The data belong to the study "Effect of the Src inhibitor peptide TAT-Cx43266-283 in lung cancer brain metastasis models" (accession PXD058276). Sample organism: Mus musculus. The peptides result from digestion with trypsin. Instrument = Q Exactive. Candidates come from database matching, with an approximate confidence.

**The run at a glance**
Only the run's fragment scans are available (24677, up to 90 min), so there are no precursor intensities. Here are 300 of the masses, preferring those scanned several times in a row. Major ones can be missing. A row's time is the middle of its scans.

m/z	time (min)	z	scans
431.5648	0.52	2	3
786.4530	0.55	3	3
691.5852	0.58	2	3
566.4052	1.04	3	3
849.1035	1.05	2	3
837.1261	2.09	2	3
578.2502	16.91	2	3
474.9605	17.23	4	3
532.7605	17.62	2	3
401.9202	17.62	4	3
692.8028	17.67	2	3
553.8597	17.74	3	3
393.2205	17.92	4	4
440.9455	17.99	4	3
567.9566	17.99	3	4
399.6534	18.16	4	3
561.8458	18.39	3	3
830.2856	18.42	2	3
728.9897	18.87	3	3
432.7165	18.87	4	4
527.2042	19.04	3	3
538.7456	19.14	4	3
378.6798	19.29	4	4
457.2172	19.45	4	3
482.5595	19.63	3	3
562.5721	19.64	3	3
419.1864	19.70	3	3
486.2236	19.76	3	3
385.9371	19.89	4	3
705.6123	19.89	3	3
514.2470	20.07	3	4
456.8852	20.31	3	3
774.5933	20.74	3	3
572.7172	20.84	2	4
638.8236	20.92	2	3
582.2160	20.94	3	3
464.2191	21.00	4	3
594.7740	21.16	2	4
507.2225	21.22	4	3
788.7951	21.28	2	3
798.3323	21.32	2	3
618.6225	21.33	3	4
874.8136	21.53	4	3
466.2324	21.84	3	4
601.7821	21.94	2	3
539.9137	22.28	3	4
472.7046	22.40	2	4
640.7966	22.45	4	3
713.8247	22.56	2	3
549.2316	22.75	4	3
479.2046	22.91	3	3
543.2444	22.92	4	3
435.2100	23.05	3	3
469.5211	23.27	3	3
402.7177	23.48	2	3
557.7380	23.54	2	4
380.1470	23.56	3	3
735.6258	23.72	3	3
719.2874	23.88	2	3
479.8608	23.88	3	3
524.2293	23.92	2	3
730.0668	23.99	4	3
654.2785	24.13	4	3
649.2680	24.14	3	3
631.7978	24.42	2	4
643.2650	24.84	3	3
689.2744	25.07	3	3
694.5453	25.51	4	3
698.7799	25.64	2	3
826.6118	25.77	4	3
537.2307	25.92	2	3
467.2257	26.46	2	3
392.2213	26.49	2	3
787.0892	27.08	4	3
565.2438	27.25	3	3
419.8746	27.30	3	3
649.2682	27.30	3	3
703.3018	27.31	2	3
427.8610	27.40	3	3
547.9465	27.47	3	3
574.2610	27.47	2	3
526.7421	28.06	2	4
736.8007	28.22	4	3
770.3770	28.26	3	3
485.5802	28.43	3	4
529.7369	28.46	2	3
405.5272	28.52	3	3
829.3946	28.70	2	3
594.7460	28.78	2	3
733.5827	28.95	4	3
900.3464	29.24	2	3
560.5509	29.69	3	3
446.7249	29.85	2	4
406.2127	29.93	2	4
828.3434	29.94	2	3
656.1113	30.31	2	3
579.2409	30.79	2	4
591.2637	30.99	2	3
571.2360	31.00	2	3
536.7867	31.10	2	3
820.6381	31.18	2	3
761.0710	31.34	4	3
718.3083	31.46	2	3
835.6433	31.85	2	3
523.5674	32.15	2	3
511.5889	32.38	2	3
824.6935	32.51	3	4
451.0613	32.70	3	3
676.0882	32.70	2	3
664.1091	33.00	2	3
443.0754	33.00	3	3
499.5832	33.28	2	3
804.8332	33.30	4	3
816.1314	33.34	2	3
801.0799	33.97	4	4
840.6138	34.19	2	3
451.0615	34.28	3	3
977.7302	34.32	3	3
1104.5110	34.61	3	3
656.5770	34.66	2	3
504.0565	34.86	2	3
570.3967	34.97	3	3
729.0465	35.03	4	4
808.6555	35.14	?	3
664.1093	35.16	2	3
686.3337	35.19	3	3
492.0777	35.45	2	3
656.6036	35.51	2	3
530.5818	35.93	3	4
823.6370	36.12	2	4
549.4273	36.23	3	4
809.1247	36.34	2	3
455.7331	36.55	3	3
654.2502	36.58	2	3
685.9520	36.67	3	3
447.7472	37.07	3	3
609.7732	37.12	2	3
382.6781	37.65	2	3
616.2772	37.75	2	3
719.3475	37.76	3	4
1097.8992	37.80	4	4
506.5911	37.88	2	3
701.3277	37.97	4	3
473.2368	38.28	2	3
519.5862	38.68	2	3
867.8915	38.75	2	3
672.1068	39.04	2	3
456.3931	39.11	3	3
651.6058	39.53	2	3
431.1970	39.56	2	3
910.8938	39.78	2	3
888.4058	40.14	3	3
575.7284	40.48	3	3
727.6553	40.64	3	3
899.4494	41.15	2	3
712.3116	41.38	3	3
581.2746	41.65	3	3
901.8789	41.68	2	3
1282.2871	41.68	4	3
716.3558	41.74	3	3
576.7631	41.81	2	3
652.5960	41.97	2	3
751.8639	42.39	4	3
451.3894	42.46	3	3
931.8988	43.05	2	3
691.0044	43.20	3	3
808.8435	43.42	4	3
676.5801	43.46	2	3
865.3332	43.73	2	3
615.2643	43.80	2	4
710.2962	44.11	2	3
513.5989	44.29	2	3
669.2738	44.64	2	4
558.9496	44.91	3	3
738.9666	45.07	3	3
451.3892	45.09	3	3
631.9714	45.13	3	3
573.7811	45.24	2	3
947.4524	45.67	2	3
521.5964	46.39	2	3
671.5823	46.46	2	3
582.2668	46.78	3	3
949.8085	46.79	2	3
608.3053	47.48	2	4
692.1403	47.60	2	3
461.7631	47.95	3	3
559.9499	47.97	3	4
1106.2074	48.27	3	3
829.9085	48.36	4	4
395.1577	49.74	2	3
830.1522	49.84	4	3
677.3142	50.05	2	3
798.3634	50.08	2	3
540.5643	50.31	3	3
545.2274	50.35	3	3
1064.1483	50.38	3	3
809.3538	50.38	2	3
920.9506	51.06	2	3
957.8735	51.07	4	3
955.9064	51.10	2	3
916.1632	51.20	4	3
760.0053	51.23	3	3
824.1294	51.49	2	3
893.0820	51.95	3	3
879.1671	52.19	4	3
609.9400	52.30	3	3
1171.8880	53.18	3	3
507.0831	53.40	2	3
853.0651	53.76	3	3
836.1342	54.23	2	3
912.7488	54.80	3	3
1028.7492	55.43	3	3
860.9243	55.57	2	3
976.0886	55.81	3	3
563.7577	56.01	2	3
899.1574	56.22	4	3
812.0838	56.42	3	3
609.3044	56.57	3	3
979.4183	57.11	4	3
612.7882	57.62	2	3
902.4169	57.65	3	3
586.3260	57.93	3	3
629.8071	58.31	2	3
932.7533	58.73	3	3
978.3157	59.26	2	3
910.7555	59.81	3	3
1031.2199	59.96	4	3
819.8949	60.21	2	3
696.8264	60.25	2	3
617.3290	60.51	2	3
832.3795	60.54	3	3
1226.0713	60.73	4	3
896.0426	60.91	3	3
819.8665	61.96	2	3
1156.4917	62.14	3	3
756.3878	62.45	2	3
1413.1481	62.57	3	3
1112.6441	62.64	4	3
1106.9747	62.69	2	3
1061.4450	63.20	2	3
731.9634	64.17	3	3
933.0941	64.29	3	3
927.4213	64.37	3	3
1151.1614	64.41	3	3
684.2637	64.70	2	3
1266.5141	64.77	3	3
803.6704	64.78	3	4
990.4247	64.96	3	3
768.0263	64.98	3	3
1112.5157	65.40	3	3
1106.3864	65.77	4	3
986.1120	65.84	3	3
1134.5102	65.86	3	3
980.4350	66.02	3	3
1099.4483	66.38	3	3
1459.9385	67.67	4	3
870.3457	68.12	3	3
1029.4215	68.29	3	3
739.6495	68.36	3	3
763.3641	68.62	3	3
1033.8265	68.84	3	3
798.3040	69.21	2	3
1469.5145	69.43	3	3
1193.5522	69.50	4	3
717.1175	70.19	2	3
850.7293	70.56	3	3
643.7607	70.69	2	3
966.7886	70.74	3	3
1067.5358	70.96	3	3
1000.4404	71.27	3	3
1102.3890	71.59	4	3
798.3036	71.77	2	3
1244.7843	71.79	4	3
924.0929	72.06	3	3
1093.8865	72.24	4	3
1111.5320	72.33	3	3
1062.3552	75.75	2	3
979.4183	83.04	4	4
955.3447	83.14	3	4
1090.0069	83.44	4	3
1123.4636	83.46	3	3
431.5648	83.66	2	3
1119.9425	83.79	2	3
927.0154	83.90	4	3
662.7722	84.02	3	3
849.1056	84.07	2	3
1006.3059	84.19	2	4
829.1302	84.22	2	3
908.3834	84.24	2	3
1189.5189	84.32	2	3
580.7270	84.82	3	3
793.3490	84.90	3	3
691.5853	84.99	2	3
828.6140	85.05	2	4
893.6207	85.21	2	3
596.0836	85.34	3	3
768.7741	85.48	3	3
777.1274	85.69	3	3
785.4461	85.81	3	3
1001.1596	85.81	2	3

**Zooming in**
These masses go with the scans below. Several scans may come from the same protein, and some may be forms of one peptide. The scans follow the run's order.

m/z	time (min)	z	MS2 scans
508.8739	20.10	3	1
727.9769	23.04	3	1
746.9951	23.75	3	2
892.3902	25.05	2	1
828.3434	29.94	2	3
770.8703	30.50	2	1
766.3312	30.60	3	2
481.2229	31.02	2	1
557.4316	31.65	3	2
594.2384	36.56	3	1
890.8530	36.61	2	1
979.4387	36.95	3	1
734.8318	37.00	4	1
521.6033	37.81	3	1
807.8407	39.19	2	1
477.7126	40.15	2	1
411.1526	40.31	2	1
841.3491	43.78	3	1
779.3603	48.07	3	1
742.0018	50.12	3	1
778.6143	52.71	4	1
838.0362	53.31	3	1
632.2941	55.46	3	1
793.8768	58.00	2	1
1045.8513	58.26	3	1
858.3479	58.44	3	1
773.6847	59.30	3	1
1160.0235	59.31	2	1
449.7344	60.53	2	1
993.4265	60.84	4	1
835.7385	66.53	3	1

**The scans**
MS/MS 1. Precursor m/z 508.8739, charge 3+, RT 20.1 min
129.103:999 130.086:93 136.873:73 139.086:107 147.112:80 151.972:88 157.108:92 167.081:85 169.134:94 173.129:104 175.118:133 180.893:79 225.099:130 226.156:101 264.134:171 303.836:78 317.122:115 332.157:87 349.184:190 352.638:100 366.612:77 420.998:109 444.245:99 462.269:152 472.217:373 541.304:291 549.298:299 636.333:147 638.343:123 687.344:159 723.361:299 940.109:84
Peptide candidates:
1. SHSHDS[Phospho]ASSSLSSR (prob. 0.50)
2. SHS[Phospho]HDSASSSLSSR (prob. 0.45)
Localization is not certain.
Matched peaks (top candidate): {"549.298": "y5", "723.361": "y7", "349.184": "y3", "462.269": "y4", "636.333": "y6", "175.118": "y1", "225.099": "b2", "317.122": "b6-98^2+", "352.638": "b7-98^2+", "157.108": "y1-18", "332.157": "y3-17"}

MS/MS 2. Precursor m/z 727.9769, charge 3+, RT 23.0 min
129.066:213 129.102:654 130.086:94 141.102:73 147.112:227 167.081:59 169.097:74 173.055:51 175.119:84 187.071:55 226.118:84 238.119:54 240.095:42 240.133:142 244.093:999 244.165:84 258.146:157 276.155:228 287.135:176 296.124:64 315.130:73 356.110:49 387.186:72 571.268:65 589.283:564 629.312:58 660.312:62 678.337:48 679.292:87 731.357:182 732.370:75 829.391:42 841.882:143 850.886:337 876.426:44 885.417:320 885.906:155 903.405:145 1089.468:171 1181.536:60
Peptide candidates:
1. AGDAPS[Phospho]EEKKGEGDAAPSEEK (prob. 0.99)
Matched peaks: {"244.093": "b3", "129.102": "y1-18", "589.283": "y5", "885.417": "y17-98^2+", "276.155": "y2", "147.112": "y1", "129.066": "b2", "731.357": "y7", "287.135": "a4", "1089.468": "y11", "258.146": "y2-18", "903.405": "y9", "240.133": "int. AAP", "130.086": "y1-17", "169.097": "int. AP", "141.102": "int. AP-28", "315.130": "b4", "387.186": "y3-18", "571.268": "y5-18", "1181.536": "b12-98", "187.071": "int. DA", "173.055": "int. GD"}

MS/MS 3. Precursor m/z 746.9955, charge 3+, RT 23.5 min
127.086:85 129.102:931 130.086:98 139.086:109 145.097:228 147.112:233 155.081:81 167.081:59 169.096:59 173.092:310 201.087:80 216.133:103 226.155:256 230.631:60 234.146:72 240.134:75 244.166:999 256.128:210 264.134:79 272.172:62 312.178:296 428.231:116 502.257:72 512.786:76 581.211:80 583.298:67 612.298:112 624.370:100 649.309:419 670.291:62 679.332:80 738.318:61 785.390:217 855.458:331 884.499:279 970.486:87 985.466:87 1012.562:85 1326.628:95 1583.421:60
Peptide candidates:
1. ATTDNS[Phospho]PSSKAEDGPAKEEPK (prob. 0.85)
2. ATT[Phospho]DNSPSSKAEDGPAKEEPK (prob. 0.05)
Localization is not certain.
Matched peaks (top candidate): {"244.166": "y2", "129.102": "y1-18", "855.458": "y8", "173.092": "b2", "226.155": "y2-18", "147.112": "y1", "145.097": "a2", "785.390": "y15^2+", "256.128": "b3-18", "428.231": "y8^2+", "216.133": "int. SK", "130.086": "y1-17", "970.486": "y9", "155.081": "b2-18", "201.087": "int. AE", "502.257": "y4", "169.096": "int. PA"}

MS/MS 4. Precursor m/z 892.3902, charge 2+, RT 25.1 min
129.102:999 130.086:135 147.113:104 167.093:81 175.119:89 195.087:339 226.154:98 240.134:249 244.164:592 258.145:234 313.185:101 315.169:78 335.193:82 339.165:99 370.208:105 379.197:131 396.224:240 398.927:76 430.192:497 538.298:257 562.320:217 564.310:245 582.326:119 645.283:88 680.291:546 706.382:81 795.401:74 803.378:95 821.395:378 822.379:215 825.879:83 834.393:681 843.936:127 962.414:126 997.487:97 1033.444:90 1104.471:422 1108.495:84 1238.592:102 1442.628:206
Peptide candidates:
1. KEGDGSATTDAAPATS[Phospho]PK (prob. 0.95)
Matched peaks: {"129.102": "y1-18", "244.164": "y2", "680.291": "y6", "430.192": "b4", "1104.471": "b12", "240.134": "b2-18", "258.145": "b2", "822.379": "y8", "1442.628": "b16-98", "130.086": "y1-17", "962.414": "b10", "582.326": "y6-98", "147.113": "y1", "313.185": "y3-98", "226.154": "y2-18", "1033.444": "b11", "645.283": "b7", "315.169": "b3"}

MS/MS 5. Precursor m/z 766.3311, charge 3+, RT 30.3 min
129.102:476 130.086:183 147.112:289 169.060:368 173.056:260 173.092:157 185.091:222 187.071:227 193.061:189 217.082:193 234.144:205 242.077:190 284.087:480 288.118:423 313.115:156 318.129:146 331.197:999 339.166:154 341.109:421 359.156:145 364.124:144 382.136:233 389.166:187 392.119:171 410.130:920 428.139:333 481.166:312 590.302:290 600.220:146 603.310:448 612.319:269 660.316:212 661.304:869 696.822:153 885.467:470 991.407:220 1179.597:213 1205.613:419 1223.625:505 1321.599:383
Peptide candidates:
1. EGDGSATTDAAPATS[Phospho]PKAEEPSK (prob. 0.80)
2. EGDGSATTDAAPAT[Phospho]SPKAEEPSK (prob. 0.05)
Localization is not certain.
Matched peaks (top candidate): {"331.197": "y3", "661.304": "y12^2+", "1223.625": "y12-98", "284.087": "b3-18", "129.102": "y1-18", "885.467": "y8", "288.118": "int. TDA", "341.109": "b4-18", "1321.599": "y12", "169.060": "b2-18", "428.139": "b5-18", "147.112": "y1", "612.319": "y12-98^2+", "173.056": "int. GD", "187.071": "b2", "185.091": "int. PS", "660.316": "y6", "234.144": "y2", "217.082": "int. TD", "389.166": "int. ATTD", "130.086": "y1-17", "173.092": "int. AT", "696.822": "y13^2+", "318.129": "int. TTD", "600.220": "b7-18", "359.156": "int. TDAA"}

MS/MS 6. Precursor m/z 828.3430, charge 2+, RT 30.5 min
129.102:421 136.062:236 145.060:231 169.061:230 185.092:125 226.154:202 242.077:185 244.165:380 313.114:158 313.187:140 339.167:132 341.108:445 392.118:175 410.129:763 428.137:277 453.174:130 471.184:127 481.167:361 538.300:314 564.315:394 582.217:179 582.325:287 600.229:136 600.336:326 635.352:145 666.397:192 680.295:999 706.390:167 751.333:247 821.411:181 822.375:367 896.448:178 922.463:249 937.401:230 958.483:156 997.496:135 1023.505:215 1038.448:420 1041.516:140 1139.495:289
Against scan 4, this peptide measures about 128.09 Da lighter. Shared peaks include that scan's y2, y6 and y8.
Peptide candidates:
1. EGDGSATTDAAPATS[Phospho]PK (prob. 0.98)
Matched peaks: {"680.295": "y6", "341.108": "b4-18", "129.102": "y1-18", "1038.448": "y10", "244.165": "y2", "822.375": "y8", "1139.495": "y11", "582.325": "y6-98", "428.137": "b5-18", "751.333": "y7", "145.060": "int. GS", "937.401": "y9", "169.061": "b2-18", "226.154": "y2-18", "313.187": "y3-98", "1041.516": "y11-98", "600.229": "b7-18"}

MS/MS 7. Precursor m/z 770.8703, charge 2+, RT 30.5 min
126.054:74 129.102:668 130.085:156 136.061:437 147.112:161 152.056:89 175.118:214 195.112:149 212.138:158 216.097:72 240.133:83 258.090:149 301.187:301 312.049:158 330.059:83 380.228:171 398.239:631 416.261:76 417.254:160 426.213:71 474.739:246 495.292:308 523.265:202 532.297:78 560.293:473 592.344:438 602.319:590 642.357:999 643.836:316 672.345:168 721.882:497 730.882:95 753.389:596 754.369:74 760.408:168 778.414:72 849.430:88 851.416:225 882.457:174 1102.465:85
Peptide candidates:
1. VGT[Phospho]PTRPC[Carbamidomethyl]PPPPGK (prob. 0.98)
Matched peaks: {"129.102": "a2", "398.239": "y4", "602.319": "y11^2+", "721.882": "precursor-98^2+", "592.344": "y6", "643.836": "y12-98^2+", "495.292": "y5", "301.187": "y3", "474.739": "b9-98^2+", "851.416": "b8-98", "523.265": "b10-98^2+", "380.228": "y4-18", "672.345": "y13-98^2+", "147.112": "y1", "130.085": "y1-17", "195.112": "int. PP", "258.090": "int. PC[Carbamidomethyl]", "849.430": "y8", "240.133": "b3-98", "426.213": "b8-98^2+"}

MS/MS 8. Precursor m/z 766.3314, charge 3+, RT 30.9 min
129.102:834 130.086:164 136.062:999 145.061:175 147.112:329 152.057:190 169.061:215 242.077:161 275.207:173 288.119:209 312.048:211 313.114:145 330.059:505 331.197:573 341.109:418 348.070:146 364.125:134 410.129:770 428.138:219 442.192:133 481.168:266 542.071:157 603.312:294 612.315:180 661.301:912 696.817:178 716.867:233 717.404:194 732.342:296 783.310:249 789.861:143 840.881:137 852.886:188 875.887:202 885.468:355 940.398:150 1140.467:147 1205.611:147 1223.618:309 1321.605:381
Peptide candidates:
1. EGDGSATTDAAPATS[Phospho]PKAEEPSK (prob. 0.80)
2. EGDGSATTDAAPAT[Phospho]SPKAEEPSK (prob. 0.05)
Localization is not certain.
Matched peaks (top candidate): {"661.301": "y12^2+", "129.102": "y1-18", "331.197": "y3", "341.109": "b4-18", "1321.605": "y12", "885.468": "y8", "147.112": "y1", "1223.618": "y12-98", "732.342": "y14^2+", "428.138": "b5-18", "169.061": "b2-18", "288.119": "int. TDA", "612.315": "y12-98^2+", "696.817": "y13^2+", "130.086": "y1-17", "789.861": "y15^2+"}

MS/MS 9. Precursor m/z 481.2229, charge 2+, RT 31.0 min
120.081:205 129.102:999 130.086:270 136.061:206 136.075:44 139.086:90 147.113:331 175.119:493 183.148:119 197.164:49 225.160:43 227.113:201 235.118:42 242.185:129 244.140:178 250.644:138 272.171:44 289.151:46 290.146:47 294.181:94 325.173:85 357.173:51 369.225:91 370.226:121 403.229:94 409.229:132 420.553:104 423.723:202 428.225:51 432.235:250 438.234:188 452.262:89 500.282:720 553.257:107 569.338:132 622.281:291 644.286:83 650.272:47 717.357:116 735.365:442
Peptide candidates:
1. KLS[Phospho]DGSFK (prob. 0.99)
Matched peaks: {"129.102": "y1-18", "735.365": "y7-98", "147.113": "y1", "622.281": "y6-98", "130.086": "y1-17", "432.235": "precursor-98^2+", "120.081": "imm. F", "438.234": "y4", "242.185": "b2", "717.357": "b7-98", "553.257": "y5", "294.181": "y2", "225.160": "b2-17"}

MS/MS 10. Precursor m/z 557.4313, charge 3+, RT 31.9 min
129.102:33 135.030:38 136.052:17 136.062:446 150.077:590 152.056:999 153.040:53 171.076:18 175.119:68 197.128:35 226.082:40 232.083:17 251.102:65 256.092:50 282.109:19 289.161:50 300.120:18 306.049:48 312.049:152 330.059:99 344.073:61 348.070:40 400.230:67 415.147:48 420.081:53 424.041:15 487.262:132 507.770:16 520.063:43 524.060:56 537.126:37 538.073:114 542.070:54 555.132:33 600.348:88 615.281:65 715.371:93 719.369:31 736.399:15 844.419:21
Peptide candidates: unidentified

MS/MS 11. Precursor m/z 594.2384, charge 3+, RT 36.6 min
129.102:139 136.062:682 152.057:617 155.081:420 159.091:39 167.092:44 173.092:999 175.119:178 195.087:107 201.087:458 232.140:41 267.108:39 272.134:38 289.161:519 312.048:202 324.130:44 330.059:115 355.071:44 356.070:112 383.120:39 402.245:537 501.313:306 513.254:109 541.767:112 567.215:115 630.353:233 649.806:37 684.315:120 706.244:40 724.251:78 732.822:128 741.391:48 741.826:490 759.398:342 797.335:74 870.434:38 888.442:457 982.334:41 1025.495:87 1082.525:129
Peptide candidates:
1. AEDS[Phospho]SEGHEEEVLGGR (prob. 0.90)
2. AEDSS[Phospho]EGHEEEVLGGR (prob. 0.10)
Localization is not certain.
Matched peaks (top candidate): {"173.092": "a2", "402.245": "y4", "289.161": "y3", "741.826": "y14-98^2+", "201.087": "b2", "888.442": "y8", "759.398": "y7", "501.313": "y5", "630.353": "y6", "175.119": "y1", "1082.525": "y10", "684.315": "y13-98^2+", "541.767": "y10^2+", "513.254": "y9^2+", "195.087": "int. GH", "1025.495": "y9", "741.391": "y7-18", "324.130": "int. EGH", "167.092": "int. GH-28", "232.140": "y2", "267.108": "int. HE", "870.434": "y8-18", "272.134": "y3-17", "649.806": "y12^2+"}

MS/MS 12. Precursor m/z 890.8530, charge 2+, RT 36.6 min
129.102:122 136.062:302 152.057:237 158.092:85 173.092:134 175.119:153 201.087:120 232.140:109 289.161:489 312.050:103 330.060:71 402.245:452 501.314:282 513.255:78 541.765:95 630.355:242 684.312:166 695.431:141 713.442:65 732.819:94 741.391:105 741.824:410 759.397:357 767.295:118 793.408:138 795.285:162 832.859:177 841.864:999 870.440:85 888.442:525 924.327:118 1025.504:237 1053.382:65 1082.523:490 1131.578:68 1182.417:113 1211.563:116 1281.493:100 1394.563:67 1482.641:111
The same neutral mass as scan 11, in a different charge state and at about the same time. The peaks in common include scan 11's y5, y6, y7, y8, y9, y9^2+, y10 and y10^2+.
Peptide candidates:
1. AEDS[Phospho]SEGHEEEVLGGR (prob. 0.65)
2. AEDSS[Phospho]EGHEEEVLGGR (prob. 0.30)
Localization is not certain.
Matched peaks (top candidate): {"841.864": "precursor-98^2+", "888.442": "y8", "1082.523": "y10", "289.161": "y3", "402.245": "y4", "741.824": "y14-98^2+", "759.397": "y7", "501.314": "y5", "630.355": "y6", "1025.504": "y9", "684.312": "y13-98^2+", "795.285": "b8-98", "175.119": "y1", "173.092": "a2", "201.087": "b2", "924.327": "b9-98", "1211.563": "y11", "1182.417": "b11-98", "1482.641": "y14-98", "232.140": "y2", "741.391": "y7-18", "1281.493": "b12-98", "541.765": "y10^2+", "158.092": "y1-17", "513.255": "y9^2+", "1394.563": "b13-98", "1053.382": "b10-98"}

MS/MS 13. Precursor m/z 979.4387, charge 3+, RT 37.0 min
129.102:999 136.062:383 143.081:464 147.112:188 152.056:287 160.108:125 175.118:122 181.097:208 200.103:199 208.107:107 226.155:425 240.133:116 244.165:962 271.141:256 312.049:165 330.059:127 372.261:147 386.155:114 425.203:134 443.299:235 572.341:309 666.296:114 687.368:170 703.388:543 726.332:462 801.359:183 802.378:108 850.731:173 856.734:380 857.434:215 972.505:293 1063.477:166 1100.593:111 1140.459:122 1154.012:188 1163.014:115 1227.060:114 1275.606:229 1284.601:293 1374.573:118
Peptide candidates:
1. AAQPPTETAESS[Phospho]QAEEEKDAVDEAKPK (prob. 0.30)
2. AAQPPTETAES[Phospho]SQAEEEKDAVDEAKPK (prob. 0.30)
3. AAQPPT[Phospho]ETAESSQAEEEKDAVDEAKPK (prob. 0.15)
4. AAQPPTET[Phospho]AESSQAEEEKDAVDEAKPK (prob. 0.10)
Localization is not certain.
Matched peaks (top candidate): {"129.102": "y1-18", "244.165": "y2", "143.081": "b2", "226.155": "y2-18", "572.341": "y5", "1284.601": "y24-98^2+", "972.505": "y9", "271.141": "b3", "443.299": "y4", "147.112": "y1", "687.368": "y6", "372.261": "y3", "425.203": "int. PPTE", "1100.593": "y10"}

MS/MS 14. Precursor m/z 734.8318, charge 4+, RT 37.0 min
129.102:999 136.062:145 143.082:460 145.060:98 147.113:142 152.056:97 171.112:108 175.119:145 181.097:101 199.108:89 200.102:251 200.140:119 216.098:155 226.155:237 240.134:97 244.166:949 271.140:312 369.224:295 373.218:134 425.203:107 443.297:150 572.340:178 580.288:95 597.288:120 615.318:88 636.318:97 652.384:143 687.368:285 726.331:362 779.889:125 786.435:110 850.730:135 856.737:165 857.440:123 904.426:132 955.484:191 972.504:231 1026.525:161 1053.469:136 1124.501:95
Peptide candidates:
1. AAQPPTETAES[Phospho]SQAEEEKDAVDEAKPK (prob. 0.30)
2. AAQPPTETAESS[Phospho]QAEEEKDAVDEAKPK (prob. 0.20)
3. AAQPPTET[Phospho]AESSQAEEEKDAVDEAKPK (prob. 0.20)
4. AAQPPT[Phospho]ETAESSQAEEEKDAVDEAKPK (prob. 0.15)
Localization is not certain.
Matched peaks (top candidate): {"129.102": "y1-18", "244.166": "y2", "143.082": "b2", "271.140": "b3", "687.368": "y6", "226.155": "y2-18", "972.504": "y9", "572.340": "y5", "443.297": "y4", "147.113": "y1", "779.889": "y14^2+", "597.288": "int. PPTETA", "786.435": "y7", "425.203": "int. PPTE", "615.318": "y11^2+"}

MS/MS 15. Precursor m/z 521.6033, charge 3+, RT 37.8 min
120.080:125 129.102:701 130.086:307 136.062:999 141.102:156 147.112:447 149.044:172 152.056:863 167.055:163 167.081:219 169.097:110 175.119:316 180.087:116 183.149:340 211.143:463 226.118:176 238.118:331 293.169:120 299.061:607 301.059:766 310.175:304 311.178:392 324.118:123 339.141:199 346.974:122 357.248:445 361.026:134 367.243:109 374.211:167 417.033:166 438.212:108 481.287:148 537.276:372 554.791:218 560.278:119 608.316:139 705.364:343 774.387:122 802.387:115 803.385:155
Peptide candidates:
1. RPINKLDS[Phospho]SDPLK (prob. 0.60)
2. RPINKLDSS[Phospho]DPLK (prob. 0.30)
Localization is not certain.
Matched peaks (top candidate): {"129.102": "y1-18", "147.112": "y1", "357.248": "y3", "175.119": "b3-18^2+", "130.086": "y1-17", "554.791": "b10-98^2+", "481.287": "b4", "367.243": "b3"}

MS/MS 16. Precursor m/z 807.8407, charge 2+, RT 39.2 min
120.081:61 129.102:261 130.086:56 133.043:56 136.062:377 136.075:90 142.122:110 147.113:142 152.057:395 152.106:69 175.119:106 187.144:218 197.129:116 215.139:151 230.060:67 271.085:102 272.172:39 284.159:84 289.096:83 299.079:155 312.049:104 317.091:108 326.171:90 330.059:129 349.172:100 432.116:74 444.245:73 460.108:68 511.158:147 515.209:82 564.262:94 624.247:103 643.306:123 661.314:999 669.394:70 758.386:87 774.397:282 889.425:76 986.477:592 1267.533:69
Peptide candidates:
1. LTS[Phospho]SC[Carbamidomethyl]PDLPSQSDK (prob. 0.65)
2. LTSS[Phospho]C[Carbamidomethyl]PDLPSQSDK (prob. 0.30)
Localization is not certain.
Matched peaks (top candidate): {"661.314": "y6", "986.477": "y9", "774.397": "y7", "129.102": "y1-18", "187.144": "a2", "215.139": "b2", "147.113": "y1", "643.306": "y6-18", "197.129": "b2-18", "349.172": "y3", "564.262": "y5", "326.171": "int. PDL", "284.159": "b3-98", "515.209": "int. PSQSD", "889.425": "y8", "133.043": "imm. C(cam)", "130.086": "y1-17"}

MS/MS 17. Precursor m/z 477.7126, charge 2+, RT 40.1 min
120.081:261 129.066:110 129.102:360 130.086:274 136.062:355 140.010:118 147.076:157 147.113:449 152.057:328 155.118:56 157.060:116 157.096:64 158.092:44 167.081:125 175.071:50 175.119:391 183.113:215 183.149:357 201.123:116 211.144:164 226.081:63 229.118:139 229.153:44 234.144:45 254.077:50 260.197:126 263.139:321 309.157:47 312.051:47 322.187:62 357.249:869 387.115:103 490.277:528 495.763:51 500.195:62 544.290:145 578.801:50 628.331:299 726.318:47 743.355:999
Peptide candidates:
1. LDS[Phospho]SDPLK (prob. 0.70)
2. LDSS[Phospho]DPLK (prob. 0.30)
Localization is not certain.
Matched peaks (top candidate): {"743.355": "y7-98", "357.249": "y3", "147.113": "y1", "129.102": "y1-18", "183.149": "int. PL-28", "628.331": "y6-98", "130.086": "y1-17", "211.144": "int. PL", "229.118": "b2", "260.197": "y2", "201.123": "a2", "500.195": "b5-98"}

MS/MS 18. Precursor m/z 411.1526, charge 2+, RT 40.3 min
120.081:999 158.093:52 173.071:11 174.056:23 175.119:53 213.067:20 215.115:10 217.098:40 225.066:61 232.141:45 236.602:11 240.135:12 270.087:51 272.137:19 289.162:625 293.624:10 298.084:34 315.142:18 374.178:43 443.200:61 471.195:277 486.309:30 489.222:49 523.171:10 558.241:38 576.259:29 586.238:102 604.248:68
Peptide candidates: unidentified

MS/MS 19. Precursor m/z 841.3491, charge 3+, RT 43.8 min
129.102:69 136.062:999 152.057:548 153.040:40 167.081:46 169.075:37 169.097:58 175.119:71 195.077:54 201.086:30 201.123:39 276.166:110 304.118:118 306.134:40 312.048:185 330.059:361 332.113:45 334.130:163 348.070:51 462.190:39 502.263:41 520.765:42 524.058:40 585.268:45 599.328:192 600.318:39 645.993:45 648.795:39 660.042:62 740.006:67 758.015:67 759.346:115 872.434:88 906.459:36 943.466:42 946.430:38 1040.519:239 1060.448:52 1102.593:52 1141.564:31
Peptide candidates: not identified

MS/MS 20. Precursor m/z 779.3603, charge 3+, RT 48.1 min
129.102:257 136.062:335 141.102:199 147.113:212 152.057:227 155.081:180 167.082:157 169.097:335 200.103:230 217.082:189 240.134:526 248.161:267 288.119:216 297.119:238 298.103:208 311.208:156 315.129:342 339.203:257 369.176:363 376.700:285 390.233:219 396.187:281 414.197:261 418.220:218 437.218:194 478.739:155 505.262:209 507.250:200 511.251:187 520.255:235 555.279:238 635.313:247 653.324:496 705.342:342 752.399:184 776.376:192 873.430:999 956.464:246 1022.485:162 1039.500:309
Peptide candidates:
1. QADVPAAVTDAAATT[Phospho]PAAEDAATK (prob. 0.95)
Matched peaks: {"873.430": "y9", "240.134": "int. PAA", "653.324": "b7", "369.176": "int. PAAE", "705.342": "y7", "315.129": "b3", "169.097": "int. PA", "1039.500": "b11", "396.187": "b4-18", "248.161": "y2", "414.197": "b4", "129.102": "y1-18", "339.203": "int. VPAA", "635.313": "b7-18", "956.464": "y10-98", "555.279": "int. PAAVTD", "297.119": "b3-18", "200.103": "b2", "390.233": "y4", "288.119": "int. TDA", "147.113": "y1", "505.262": "y5", "298.103": "b3-17", "141.102": "int. PA-28", "437.218": "y9^2+", "776.376": "y8", "217.082": "int. TD", "511.251": "b5", "752.399": "b8", "1022.485": "b11-17", "478.739": "y10-98^2+"}

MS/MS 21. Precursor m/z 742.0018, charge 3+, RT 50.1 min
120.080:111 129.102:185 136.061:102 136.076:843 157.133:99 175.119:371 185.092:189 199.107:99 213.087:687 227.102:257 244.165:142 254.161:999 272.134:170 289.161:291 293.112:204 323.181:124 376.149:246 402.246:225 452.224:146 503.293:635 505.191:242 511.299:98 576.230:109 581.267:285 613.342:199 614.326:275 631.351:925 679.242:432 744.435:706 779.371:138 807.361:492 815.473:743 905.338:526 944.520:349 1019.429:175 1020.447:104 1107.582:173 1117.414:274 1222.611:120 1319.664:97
Peptide candidates:
1. RPS[Phospho]EEPEPDYEAIQTLNR (prob. 0.99)
Matched peaks: {"254.161": "b2", "631.351": "y5", "136.076": "imm. Y", "815.473": "y7", "744.435": "y6", "213.087": "int. PD", "503.293": "y4", "905.338": "b7", "807.361": "b7-98", "679.242": "b5", "175.119": "y1", "944.520": "y8", "289.161": "y2", "581.267": "b5-98", "614.326": "y5-17", "1117.414": "b9", "227.102": "int. EP", "376.149": "int. PDY", "505.191": "int. EPDY", "402.246": "y3", "293.112": "int. YE", "613.342": "y5-18", "185.092": "int. PD-28", "1107.582": "y9", "272.134": "y2-17", "452.224": "b4-98", "323.181": "b3-98", "1222.611": "y10", "576.230": "int. PDYEA", "199.107": "int. EP-28", "1319.664": "y11"}

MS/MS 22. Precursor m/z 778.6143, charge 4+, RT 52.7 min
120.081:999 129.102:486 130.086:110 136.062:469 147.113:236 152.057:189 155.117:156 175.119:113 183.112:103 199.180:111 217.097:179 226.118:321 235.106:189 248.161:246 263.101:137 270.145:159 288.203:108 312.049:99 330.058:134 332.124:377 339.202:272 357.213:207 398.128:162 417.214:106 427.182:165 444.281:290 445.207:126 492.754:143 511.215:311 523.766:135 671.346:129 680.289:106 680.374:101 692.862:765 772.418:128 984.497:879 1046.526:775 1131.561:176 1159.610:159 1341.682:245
Peptide candidates:
1. FDSLEDS[Phospho]PEEREPLQKFPDDVNPVTK (prob. 0.50)
2. FDS[Phospho]LEDSPEEREPLQKFPDDVNPVTK (prob. 0.40)
Localization is not certain.
Matched peaks (top candidate): {"120.081": "imm. F", "984.497": "y9", "129.102": "y1-18", "332.124": "b3-18", "444.281": "y4", "339.202": "int. PLQ", "248.161": "y2", "147.113": "y1", "235.106": "a2", "1131.561": "y10", "427.182": "int. PDDV", "492.754": "y9^2+", "263.101": "b2", "671.346": "y17^3+", "772.418": "y7", "445.207": "b4-18", "130.086": "y1-17"}

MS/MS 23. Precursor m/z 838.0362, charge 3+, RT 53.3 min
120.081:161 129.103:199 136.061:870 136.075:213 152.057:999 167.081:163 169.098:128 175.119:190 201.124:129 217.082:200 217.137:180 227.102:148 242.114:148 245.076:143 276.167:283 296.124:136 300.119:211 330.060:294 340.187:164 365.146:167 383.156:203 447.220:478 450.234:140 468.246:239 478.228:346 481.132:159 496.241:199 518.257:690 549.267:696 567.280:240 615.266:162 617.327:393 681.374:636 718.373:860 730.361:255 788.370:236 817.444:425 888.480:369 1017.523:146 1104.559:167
Peptide candidates:
1. SS[Phospho]PEIAPSDVTDESEAVTVAGNEK (prob. 0.80)
2. S[Phospho]SPEIAPSDVTDESEAVTVAGNEK (prob. 0.10)
Localization is not certain.
Matched peaks (top candidate): {"718.373": "y7", "518.257": "y5", "447.220": "y4", "817.444": "y8", "617.327": "y6", "888.480": "y9", "567.280": "b6-98", "300.119": "int. PSD", "383.156": "b4-98", "496.241": "b5-98", "129.103": "y1-18", "1104.559": "y11", "340.187": "int. PEI", "615.266": "int. PSDVTD", "481.132": "b4", "1017.523": "y10"}

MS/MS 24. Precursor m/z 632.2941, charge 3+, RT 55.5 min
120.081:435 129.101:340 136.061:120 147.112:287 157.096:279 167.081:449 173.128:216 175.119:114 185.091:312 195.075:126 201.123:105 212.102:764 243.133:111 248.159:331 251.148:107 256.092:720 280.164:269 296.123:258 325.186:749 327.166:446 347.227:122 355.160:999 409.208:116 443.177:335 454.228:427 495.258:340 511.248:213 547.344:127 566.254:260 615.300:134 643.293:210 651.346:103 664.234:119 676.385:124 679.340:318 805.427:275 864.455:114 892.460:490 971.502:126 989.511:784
Peptide candidates:
1. ADS[Phospho]VPNLEPSEESLVTK (prob. 0.99)
Matched peaks: {"355.160": "b4-98", "989.511": "y9", "212.102": "int. PN", "325.186": "int. PNL", "256.092": "b3-98", "892.460": "y8", "167.081": "int. PS-18", "454.228": "int. PNLE", "129.101": "y1-18", "495.258": "y9^2+", "443.177": "int. EPSE", "248.159": "y2", "679.340": "b7-98", "185.091": "int. PS", "147.112": "y1", "157.096": "int. PS-28", "805.427": "y7", "566.254": "b6-98", "173.128": "int. SL-28", "643.293": "int. PSEESL", "547.344": "y5", "971.502": "y9-18", "676.385": "y6", "347.227": "y3", "664.234": "b6", "243.133": "int. LE", "201.123": "int. SL"}

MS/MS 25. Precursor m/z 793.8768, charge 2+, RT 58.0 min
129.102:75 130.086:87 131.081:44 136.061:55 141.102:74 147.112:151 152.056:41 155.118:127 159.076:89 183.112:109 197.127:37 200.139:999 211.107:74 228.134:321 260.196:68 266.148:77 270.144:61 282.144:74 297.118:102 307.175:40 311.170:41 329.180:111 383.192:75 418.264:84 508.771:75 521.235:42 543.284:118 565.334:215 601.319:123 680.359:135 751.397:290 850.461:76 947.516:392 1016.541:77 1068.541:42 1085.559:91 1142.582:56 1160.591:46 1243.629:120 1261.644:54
Peptide candidates:
1. NITGSS[Phospho]PVADFSAIK (prob. 0.98)
Matched peaks: {"200.139": "a2", "947.516": "y9", "228.134": "b2", "751.397": "y7", "565.334": "y5", "147.112": "y1", "680.359": "y6", "329.180": "b3", "159.076": "int. TG", "130.086": "y1-17", "418.264": "y4", "1016.541": "y10-98", "850.461": "y8", "508.771": "y10-98^2+", "129.102": "y1-18", "383.192": "int. PVAD", "211.107": "b2-17", "260.196": "y2", "1261.644": "y13-98", "1160.591": "y12-98", "131.081": "int. TG-28", "311.170": "b3-18", "197.127": "int. PV"}

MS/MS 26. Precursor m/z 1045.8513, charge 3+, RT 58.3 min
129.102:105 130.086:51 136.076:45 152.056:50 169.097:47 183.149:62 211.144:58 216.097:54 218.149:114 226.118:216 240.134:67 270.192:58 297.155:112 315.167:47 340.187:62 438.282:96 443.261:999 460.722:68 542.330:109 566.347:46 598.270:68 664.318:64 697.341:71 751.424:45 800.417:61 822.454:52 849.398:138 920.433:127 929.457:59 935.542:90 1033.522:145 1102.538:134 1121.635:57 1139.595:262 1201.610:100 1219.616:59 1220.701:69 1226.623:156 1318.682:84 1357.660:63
Peptide candidates:
1. RLS[Phospho]VQGQAISVVGSQSTMSPLEEEVPQAK (prob. 0.99)
Matched peaks: {"443.261": "y4", "1139.595": "y10", "226.118": "int. PQ", "1226.623": "y11", "1033.522": "b9", "849.398": "b7", "1102.538": "b10-18", "920.433": "b8", "218.149": "y2", "297.155": "int. PQA", "542.330": "y5", "129.102": "y1-18", "1201.610": "b11-18", "438.282": "b4-98", "935.542": "b9-98", "1318.682": "b12", "697.341": "int. PLEEEV", "1220.701": "b12-98", "598.270": "int. PLEEE", "460.722": "b8^2+", "664.318": "b5", "1357.660": "y12", "183.149": "int. PL-28", "340.187": "int. PLE", "800.417": "y7", "1219.616": "b11", "929.457": "y8", "211.144": "int. PL", "270.192": "b2", "1121.635": "b11-98", "216.097": "int. SQ", "822.454": "b8-98", "130.086": "y1-17", "566.347": "b5-98", "751.424": "b7-98"}

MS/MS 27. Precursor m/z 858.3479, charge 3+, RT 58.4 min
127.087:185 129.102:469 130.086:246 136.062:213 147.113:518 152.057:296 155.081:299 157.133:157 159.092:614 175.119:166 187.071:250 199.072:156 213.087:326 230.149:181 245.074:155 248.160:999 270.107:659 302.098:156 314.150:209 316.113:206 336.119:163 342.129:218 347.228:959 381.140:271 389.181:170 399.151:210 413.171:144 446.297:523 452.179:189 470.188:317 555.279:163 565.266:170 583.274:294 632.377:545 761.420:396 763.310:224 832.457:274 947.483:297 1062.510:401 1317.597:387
Peptide candidates: unassigned

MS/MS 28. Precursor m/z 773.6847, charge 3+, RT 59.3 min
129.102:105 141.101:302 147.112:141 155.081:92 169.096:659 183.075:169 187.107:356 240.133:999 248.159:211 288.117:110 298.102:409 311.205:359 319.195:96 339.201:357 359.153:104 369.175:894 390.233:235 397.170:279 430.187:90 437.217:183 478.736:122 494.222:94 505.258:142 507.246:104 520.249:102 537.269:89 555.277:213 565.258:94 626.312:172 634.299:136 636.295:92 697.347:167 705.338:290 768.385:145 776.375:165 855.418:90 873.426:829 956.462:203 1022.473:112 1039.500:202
Relative to scan 20, this peptide measures about 17.03 Da lighter. Shared peaks include scan 20's y1, y2, y4, y5, y7, y8, y9 and y9^2+. Shifted by that mass: scan 20's b2 to 183.075, b3 to 298.102, b4 to 397.170, b5 to 494.222, b7 to 636.295.
Peptide candidates:
1. [Gln->pyro-Glu]-QADVPAAVTDAAATT[Phospho]PAAEDAATK (prob. 0.98)
Matched peaks: {"240.133": "int. PAA", "369.175": "a4", "873.426": "y9", "169.096": "int. PA", "298.102": "b3", "339.201": "int. VPAA", "187.107": "y4-17^2+", "141.101": "int. PA-28", "705.338": "y7", "397.170": "b4", "390.233": "y4", "555.277": "int. PAAVTD", "248.159": "y2", "956.462": "y10-98", "437.217": "y9^2+", "183.075": "b2", "776.375": "y8", "505.258": "y5", "147.112": "y1", "634.299": "y6", "478.736": "y10-98^2+", "1022.473": "b11", "288.117": "int. TDA", "129.102": "y1-18", "359.153": "int. TDAA", "319.195": "y3", "565.258": "b6", "494.222": "b5", "636.295": "b7", "155.081": "a2", "855.418": "y9-18"}

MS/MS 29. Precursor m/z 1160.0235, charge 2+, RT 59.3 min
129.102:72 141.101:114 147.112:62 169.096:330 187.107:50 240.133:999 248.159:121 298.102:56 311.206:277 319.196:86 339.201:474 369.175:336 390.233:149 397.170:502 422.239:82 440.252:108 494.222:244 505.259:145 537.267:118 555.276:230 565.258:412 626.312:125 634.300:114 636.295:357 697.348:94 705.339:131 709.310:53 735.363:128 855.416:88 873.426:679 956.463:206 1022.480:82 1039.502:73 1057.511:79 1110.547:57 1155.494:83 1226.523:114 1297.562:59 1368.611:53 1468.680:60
The same neutral mass as scan 28, in a different charge state and at about the same time. Shared peaks include scan 28's y1, y2, y3, y4, y5, y6, y7 and y9.
Peptide candidates:
1. [Gln->pyro-Glu]-QADVPAAVTDAAATT[Phospho]PAAEDAATK (prob. 0.95)
Matched peaks: {"240.133": "int. PAA", "873.426": "y9", "397.170": "b4", "339.201": "int. VPAA", "565.258": "b6", "636.295": "b7", "369.175": "a4", "169.096": "int. PA", "494.222": "b5", "555.276": "int. PAAVTD", "956.463": "y10-98", "390.233": "y4", "505.259": "y5", "705.339": "y7", "735.363": "b8", "248.159": "y2", "537.267": "a6", "1226.523": "y12", "141.101": "int. PA-28", "634.300": "y6", "855.416": "y9-18", "319.196": "y3", "1155.494": "y11", "1022.480": "b11", "1057.511": "y11-98", "129.102": "y1-18", "147.112": "y1", "1297.562": "y13", "298.102": "b3"}

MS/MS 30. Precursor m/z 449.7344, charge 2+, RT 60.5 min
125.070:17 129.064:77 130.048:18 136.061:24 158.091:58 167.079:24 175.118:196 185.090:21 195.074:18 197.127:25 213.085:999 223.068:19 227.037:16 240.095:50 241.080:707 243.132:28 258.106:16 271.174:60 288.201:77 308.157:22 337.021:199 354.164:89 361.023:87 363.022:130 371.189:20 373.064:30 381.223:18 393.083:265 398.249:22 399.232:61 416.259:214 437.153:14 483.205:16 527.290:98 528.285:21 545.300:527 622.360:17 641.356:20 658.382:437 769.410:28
Peptide candidates:
1. [Gln->pyro-Glu]-QELEQLR (prob. 0.99)
Matched peaks: {"213.085": "a2", "241.080": "b2", "545.300": "y4", "658.382": "y5", "416.259": "y3", "175.118": "y1", "527.290": "y4-18", "354.164": "b3", "288.201": "y2", "399.232": "y3-17", "271.174": "y2-17", "158.091": "y1-17", "240.095": "int. EQ-18", "769.410": "y6-18", "243.132": "int. EL", "398.249": "y3-18", "641.356": "y5-17", "371.189": "int. LEQ", "223.068": "b2-18", "483.205": "b4", "258.106": "int. EQ"}

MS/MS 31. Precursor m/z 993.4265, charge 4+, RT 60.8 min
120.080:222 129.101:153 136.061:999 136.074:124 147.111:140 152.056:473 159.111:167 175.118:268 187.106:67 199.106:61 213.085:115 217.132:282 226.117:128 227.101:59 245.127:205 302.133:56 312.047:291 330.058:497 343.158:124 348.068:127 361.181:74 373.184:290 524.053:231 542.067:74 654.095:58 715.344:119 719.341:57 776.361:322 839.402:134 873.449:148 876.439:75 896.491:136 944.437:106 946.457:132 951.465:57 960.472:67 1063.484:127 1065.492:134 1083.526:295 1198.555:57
Peptide candidates:
1. LNDPFQPFPGNDS[Phospho]PKEKDPDM[Oxidation]FC[Carbamidomethyl]DPFTSSTTTNK (prob. 0.60)
Matched peaks: {"1083.526": "y10", "120.080": "imm. F", "129.101": "y1-18", "147.111": "y1", "839.402": "y8", "343.158": "b3", "715.344": "b6", "1198.555": "y11"}

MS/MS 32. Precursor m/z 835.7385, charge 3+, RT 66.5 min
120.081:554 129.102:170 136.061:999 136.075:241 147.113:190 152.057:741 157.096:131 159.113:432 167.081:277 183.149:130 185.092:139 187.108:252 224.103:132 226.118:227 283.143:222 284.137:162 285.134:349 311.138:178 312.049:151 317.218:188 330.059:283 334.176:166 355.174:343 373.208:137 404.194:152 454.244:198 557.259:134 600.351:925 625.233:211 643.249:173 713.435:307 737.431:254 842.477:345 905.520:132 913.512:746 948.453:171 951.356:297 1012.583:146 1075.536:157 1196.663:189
Peptide candidates:
1. FHDSSS[Phospho]PLLTSGPSVAELPWAVK (prob. 0.60)
2. FHDSS[Phospho]SPLLTSGPSVAELPWAVK (prob. 0.20)
3. FHDS[Phospho]SSPLLTSGPSVAELPWAVK (prob. 0.15)
Localization is not certain.
Matched peaks (top candidate): {"600.351": "y5", "913.512": "y8", "120.081": "imm. F", "159.113": "y3^2+", "285.134": "b2", "842.477": "y7", "355.174": "int. PWA", "713.435": "y6", "951.356": "b8", "167.081": "int. PS-18", "187.108": "int. SV", "454.244": "int. PWAV", "147.113": "y1", "1196.663": "y11", "317.218": "y3", "643.249": "b6-98", "129.102": "y1-18", "284.137": "int. PW", "1012.583": "y9", "185.092": "int. PS", "157.096": "int. PS-28"}

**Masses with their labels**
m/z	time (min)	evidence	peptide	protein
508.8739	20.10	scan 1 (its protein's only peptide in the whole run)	SHSHDS[Phospho]ASSSLSSR (site uncertain)	Greb1 (rests on one peptide)
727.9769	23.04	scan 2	AGDAPS[Phospho]EEKKGEGDAAPSEEK	Gap43
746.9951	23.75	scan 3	ATTDNS[Phospho]PSSKAEDGPAKEEPK (site uncertain)	Gap43
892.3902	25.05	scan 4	KEGDGSATTDAAPATS[Phospho]PK	Gap43
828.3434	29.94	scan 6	EGDGSATTDAAPATS[Phospho]PK	Gap43
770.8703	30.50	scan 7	VGT[Phospho]PTRPC[Carbamidomethyl]PPPPGK	Eps15
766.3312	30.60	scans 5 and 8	EGDGSATTDAAPATS[Phospho]PKAEEPSK (site uncertain)	Gap43
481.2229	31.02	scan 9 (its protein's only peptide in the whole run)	KLS[Phospho]DGSFK	Traf3ip1 (rests on one peptide)
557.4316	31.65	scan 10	not assigned	-
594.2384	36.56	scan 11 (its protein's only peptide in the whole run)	AEDS[Phospho]SEGHEEEVLGGR (site uncertain)	Ptprn (rests on one peptide)
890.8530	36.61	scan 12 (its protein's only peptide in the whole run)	AEDS[Phospho]SEGHEEEVLGGR (site uncertain)	Ptprn (rests on one peptide)
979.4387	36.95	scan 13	AAQPPTETAESS[Phospho]QAEEEKDAVDEAKPK (site uncertain)	Gap43
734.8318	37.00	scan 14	AAQPPTETAES[Phospho]SQAEEEKDAVDEAKPK (site uncertain)	Gap43
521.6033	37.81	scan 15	RPINKLDS[Phospho]SDPLK (site uncertain)	Eps15
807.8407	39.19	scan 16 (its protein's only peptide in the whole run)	LTS[Phospho]SC[Carbamidomethyl]PDLPSQSDK (site uncertain)	Stx17 (rests on one peptide)
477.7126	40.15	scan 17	LDS[Phospho]SDPLK (site uncertain)	Eps15
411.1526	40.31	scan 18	not assigned	-
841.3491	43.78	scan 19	not assigned	-
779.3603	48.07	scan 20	QADVPAAVTDAAATT[Phospho]PAAEDAATK	Gap43
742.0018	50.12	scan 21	RPS[Phospho]EEPEPDYEAIQTLNR	Pag1
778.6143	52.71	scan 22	FDSLEDS[Phospho]PEEREPLQKFPDDVNPVTK (site uncertain)	Sdhaf4
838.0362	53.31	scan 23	SS[Phospho]PEIAPSDVTDESEAVTVAGNEK (site uncertain)	Eps15
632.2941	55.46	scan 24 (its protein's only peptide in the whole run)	ADS[Phospho]VPNLEPSEESLVTK	Lnpk (rests on one peptide)
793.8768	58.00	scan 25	NITGSS[Phospho]PVADFSAIK	Eps15
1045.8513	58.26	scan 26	RLS[Phospho]VQGQAISVVGSQSTMSPLEEEVPQAK	Sympk
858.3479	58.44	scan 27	not assigned	-
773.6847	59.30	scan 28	[Gln->pyro-Glu]-QADVPAAVTDAAATT[Phospho]PAAEDAATK	Gap43
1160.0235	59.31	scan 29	[Gln->pyro-Glu]-QADVPAAVTDAAATT[Phospho]PAAEDAATK	Gap43
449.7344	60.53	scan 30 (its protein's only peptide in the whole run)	[Gln->pyro-Glu]-QELEQLR	Fhad1 (or a close relative) (rests on one peptide)
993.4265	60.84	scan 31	LNDPFQPFPGNDS[Phospho]PKEKDPDM[Oxidation]FC[Carbamidomethyl]DPFTSSTTTNK (uncertain)	Eps15, if the peptide is right
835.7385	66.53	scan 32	FHDSSS[Phospho]PLLTSGPSVAELPWAVK (site uncertain)	Eps15

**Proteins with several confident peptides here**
- Scans 2, 3, 4, 5, 6, 8, 13, 14, 20, 28 and 29: 7 peptides of Neuromodulin (Gap43, P06837). These scans cover residues 81-125 and 137-208 of its 227 residues.
- Scans 7, 15, 17, 23, 25 and 32: 6 peptides of Epidermal growth factor receptor substrate 15 (Eps15, P42567). These scans cover residues 103-125, 319-333, 561-584 and 777-803 of its 897 residues. Scan 31 may belong here too.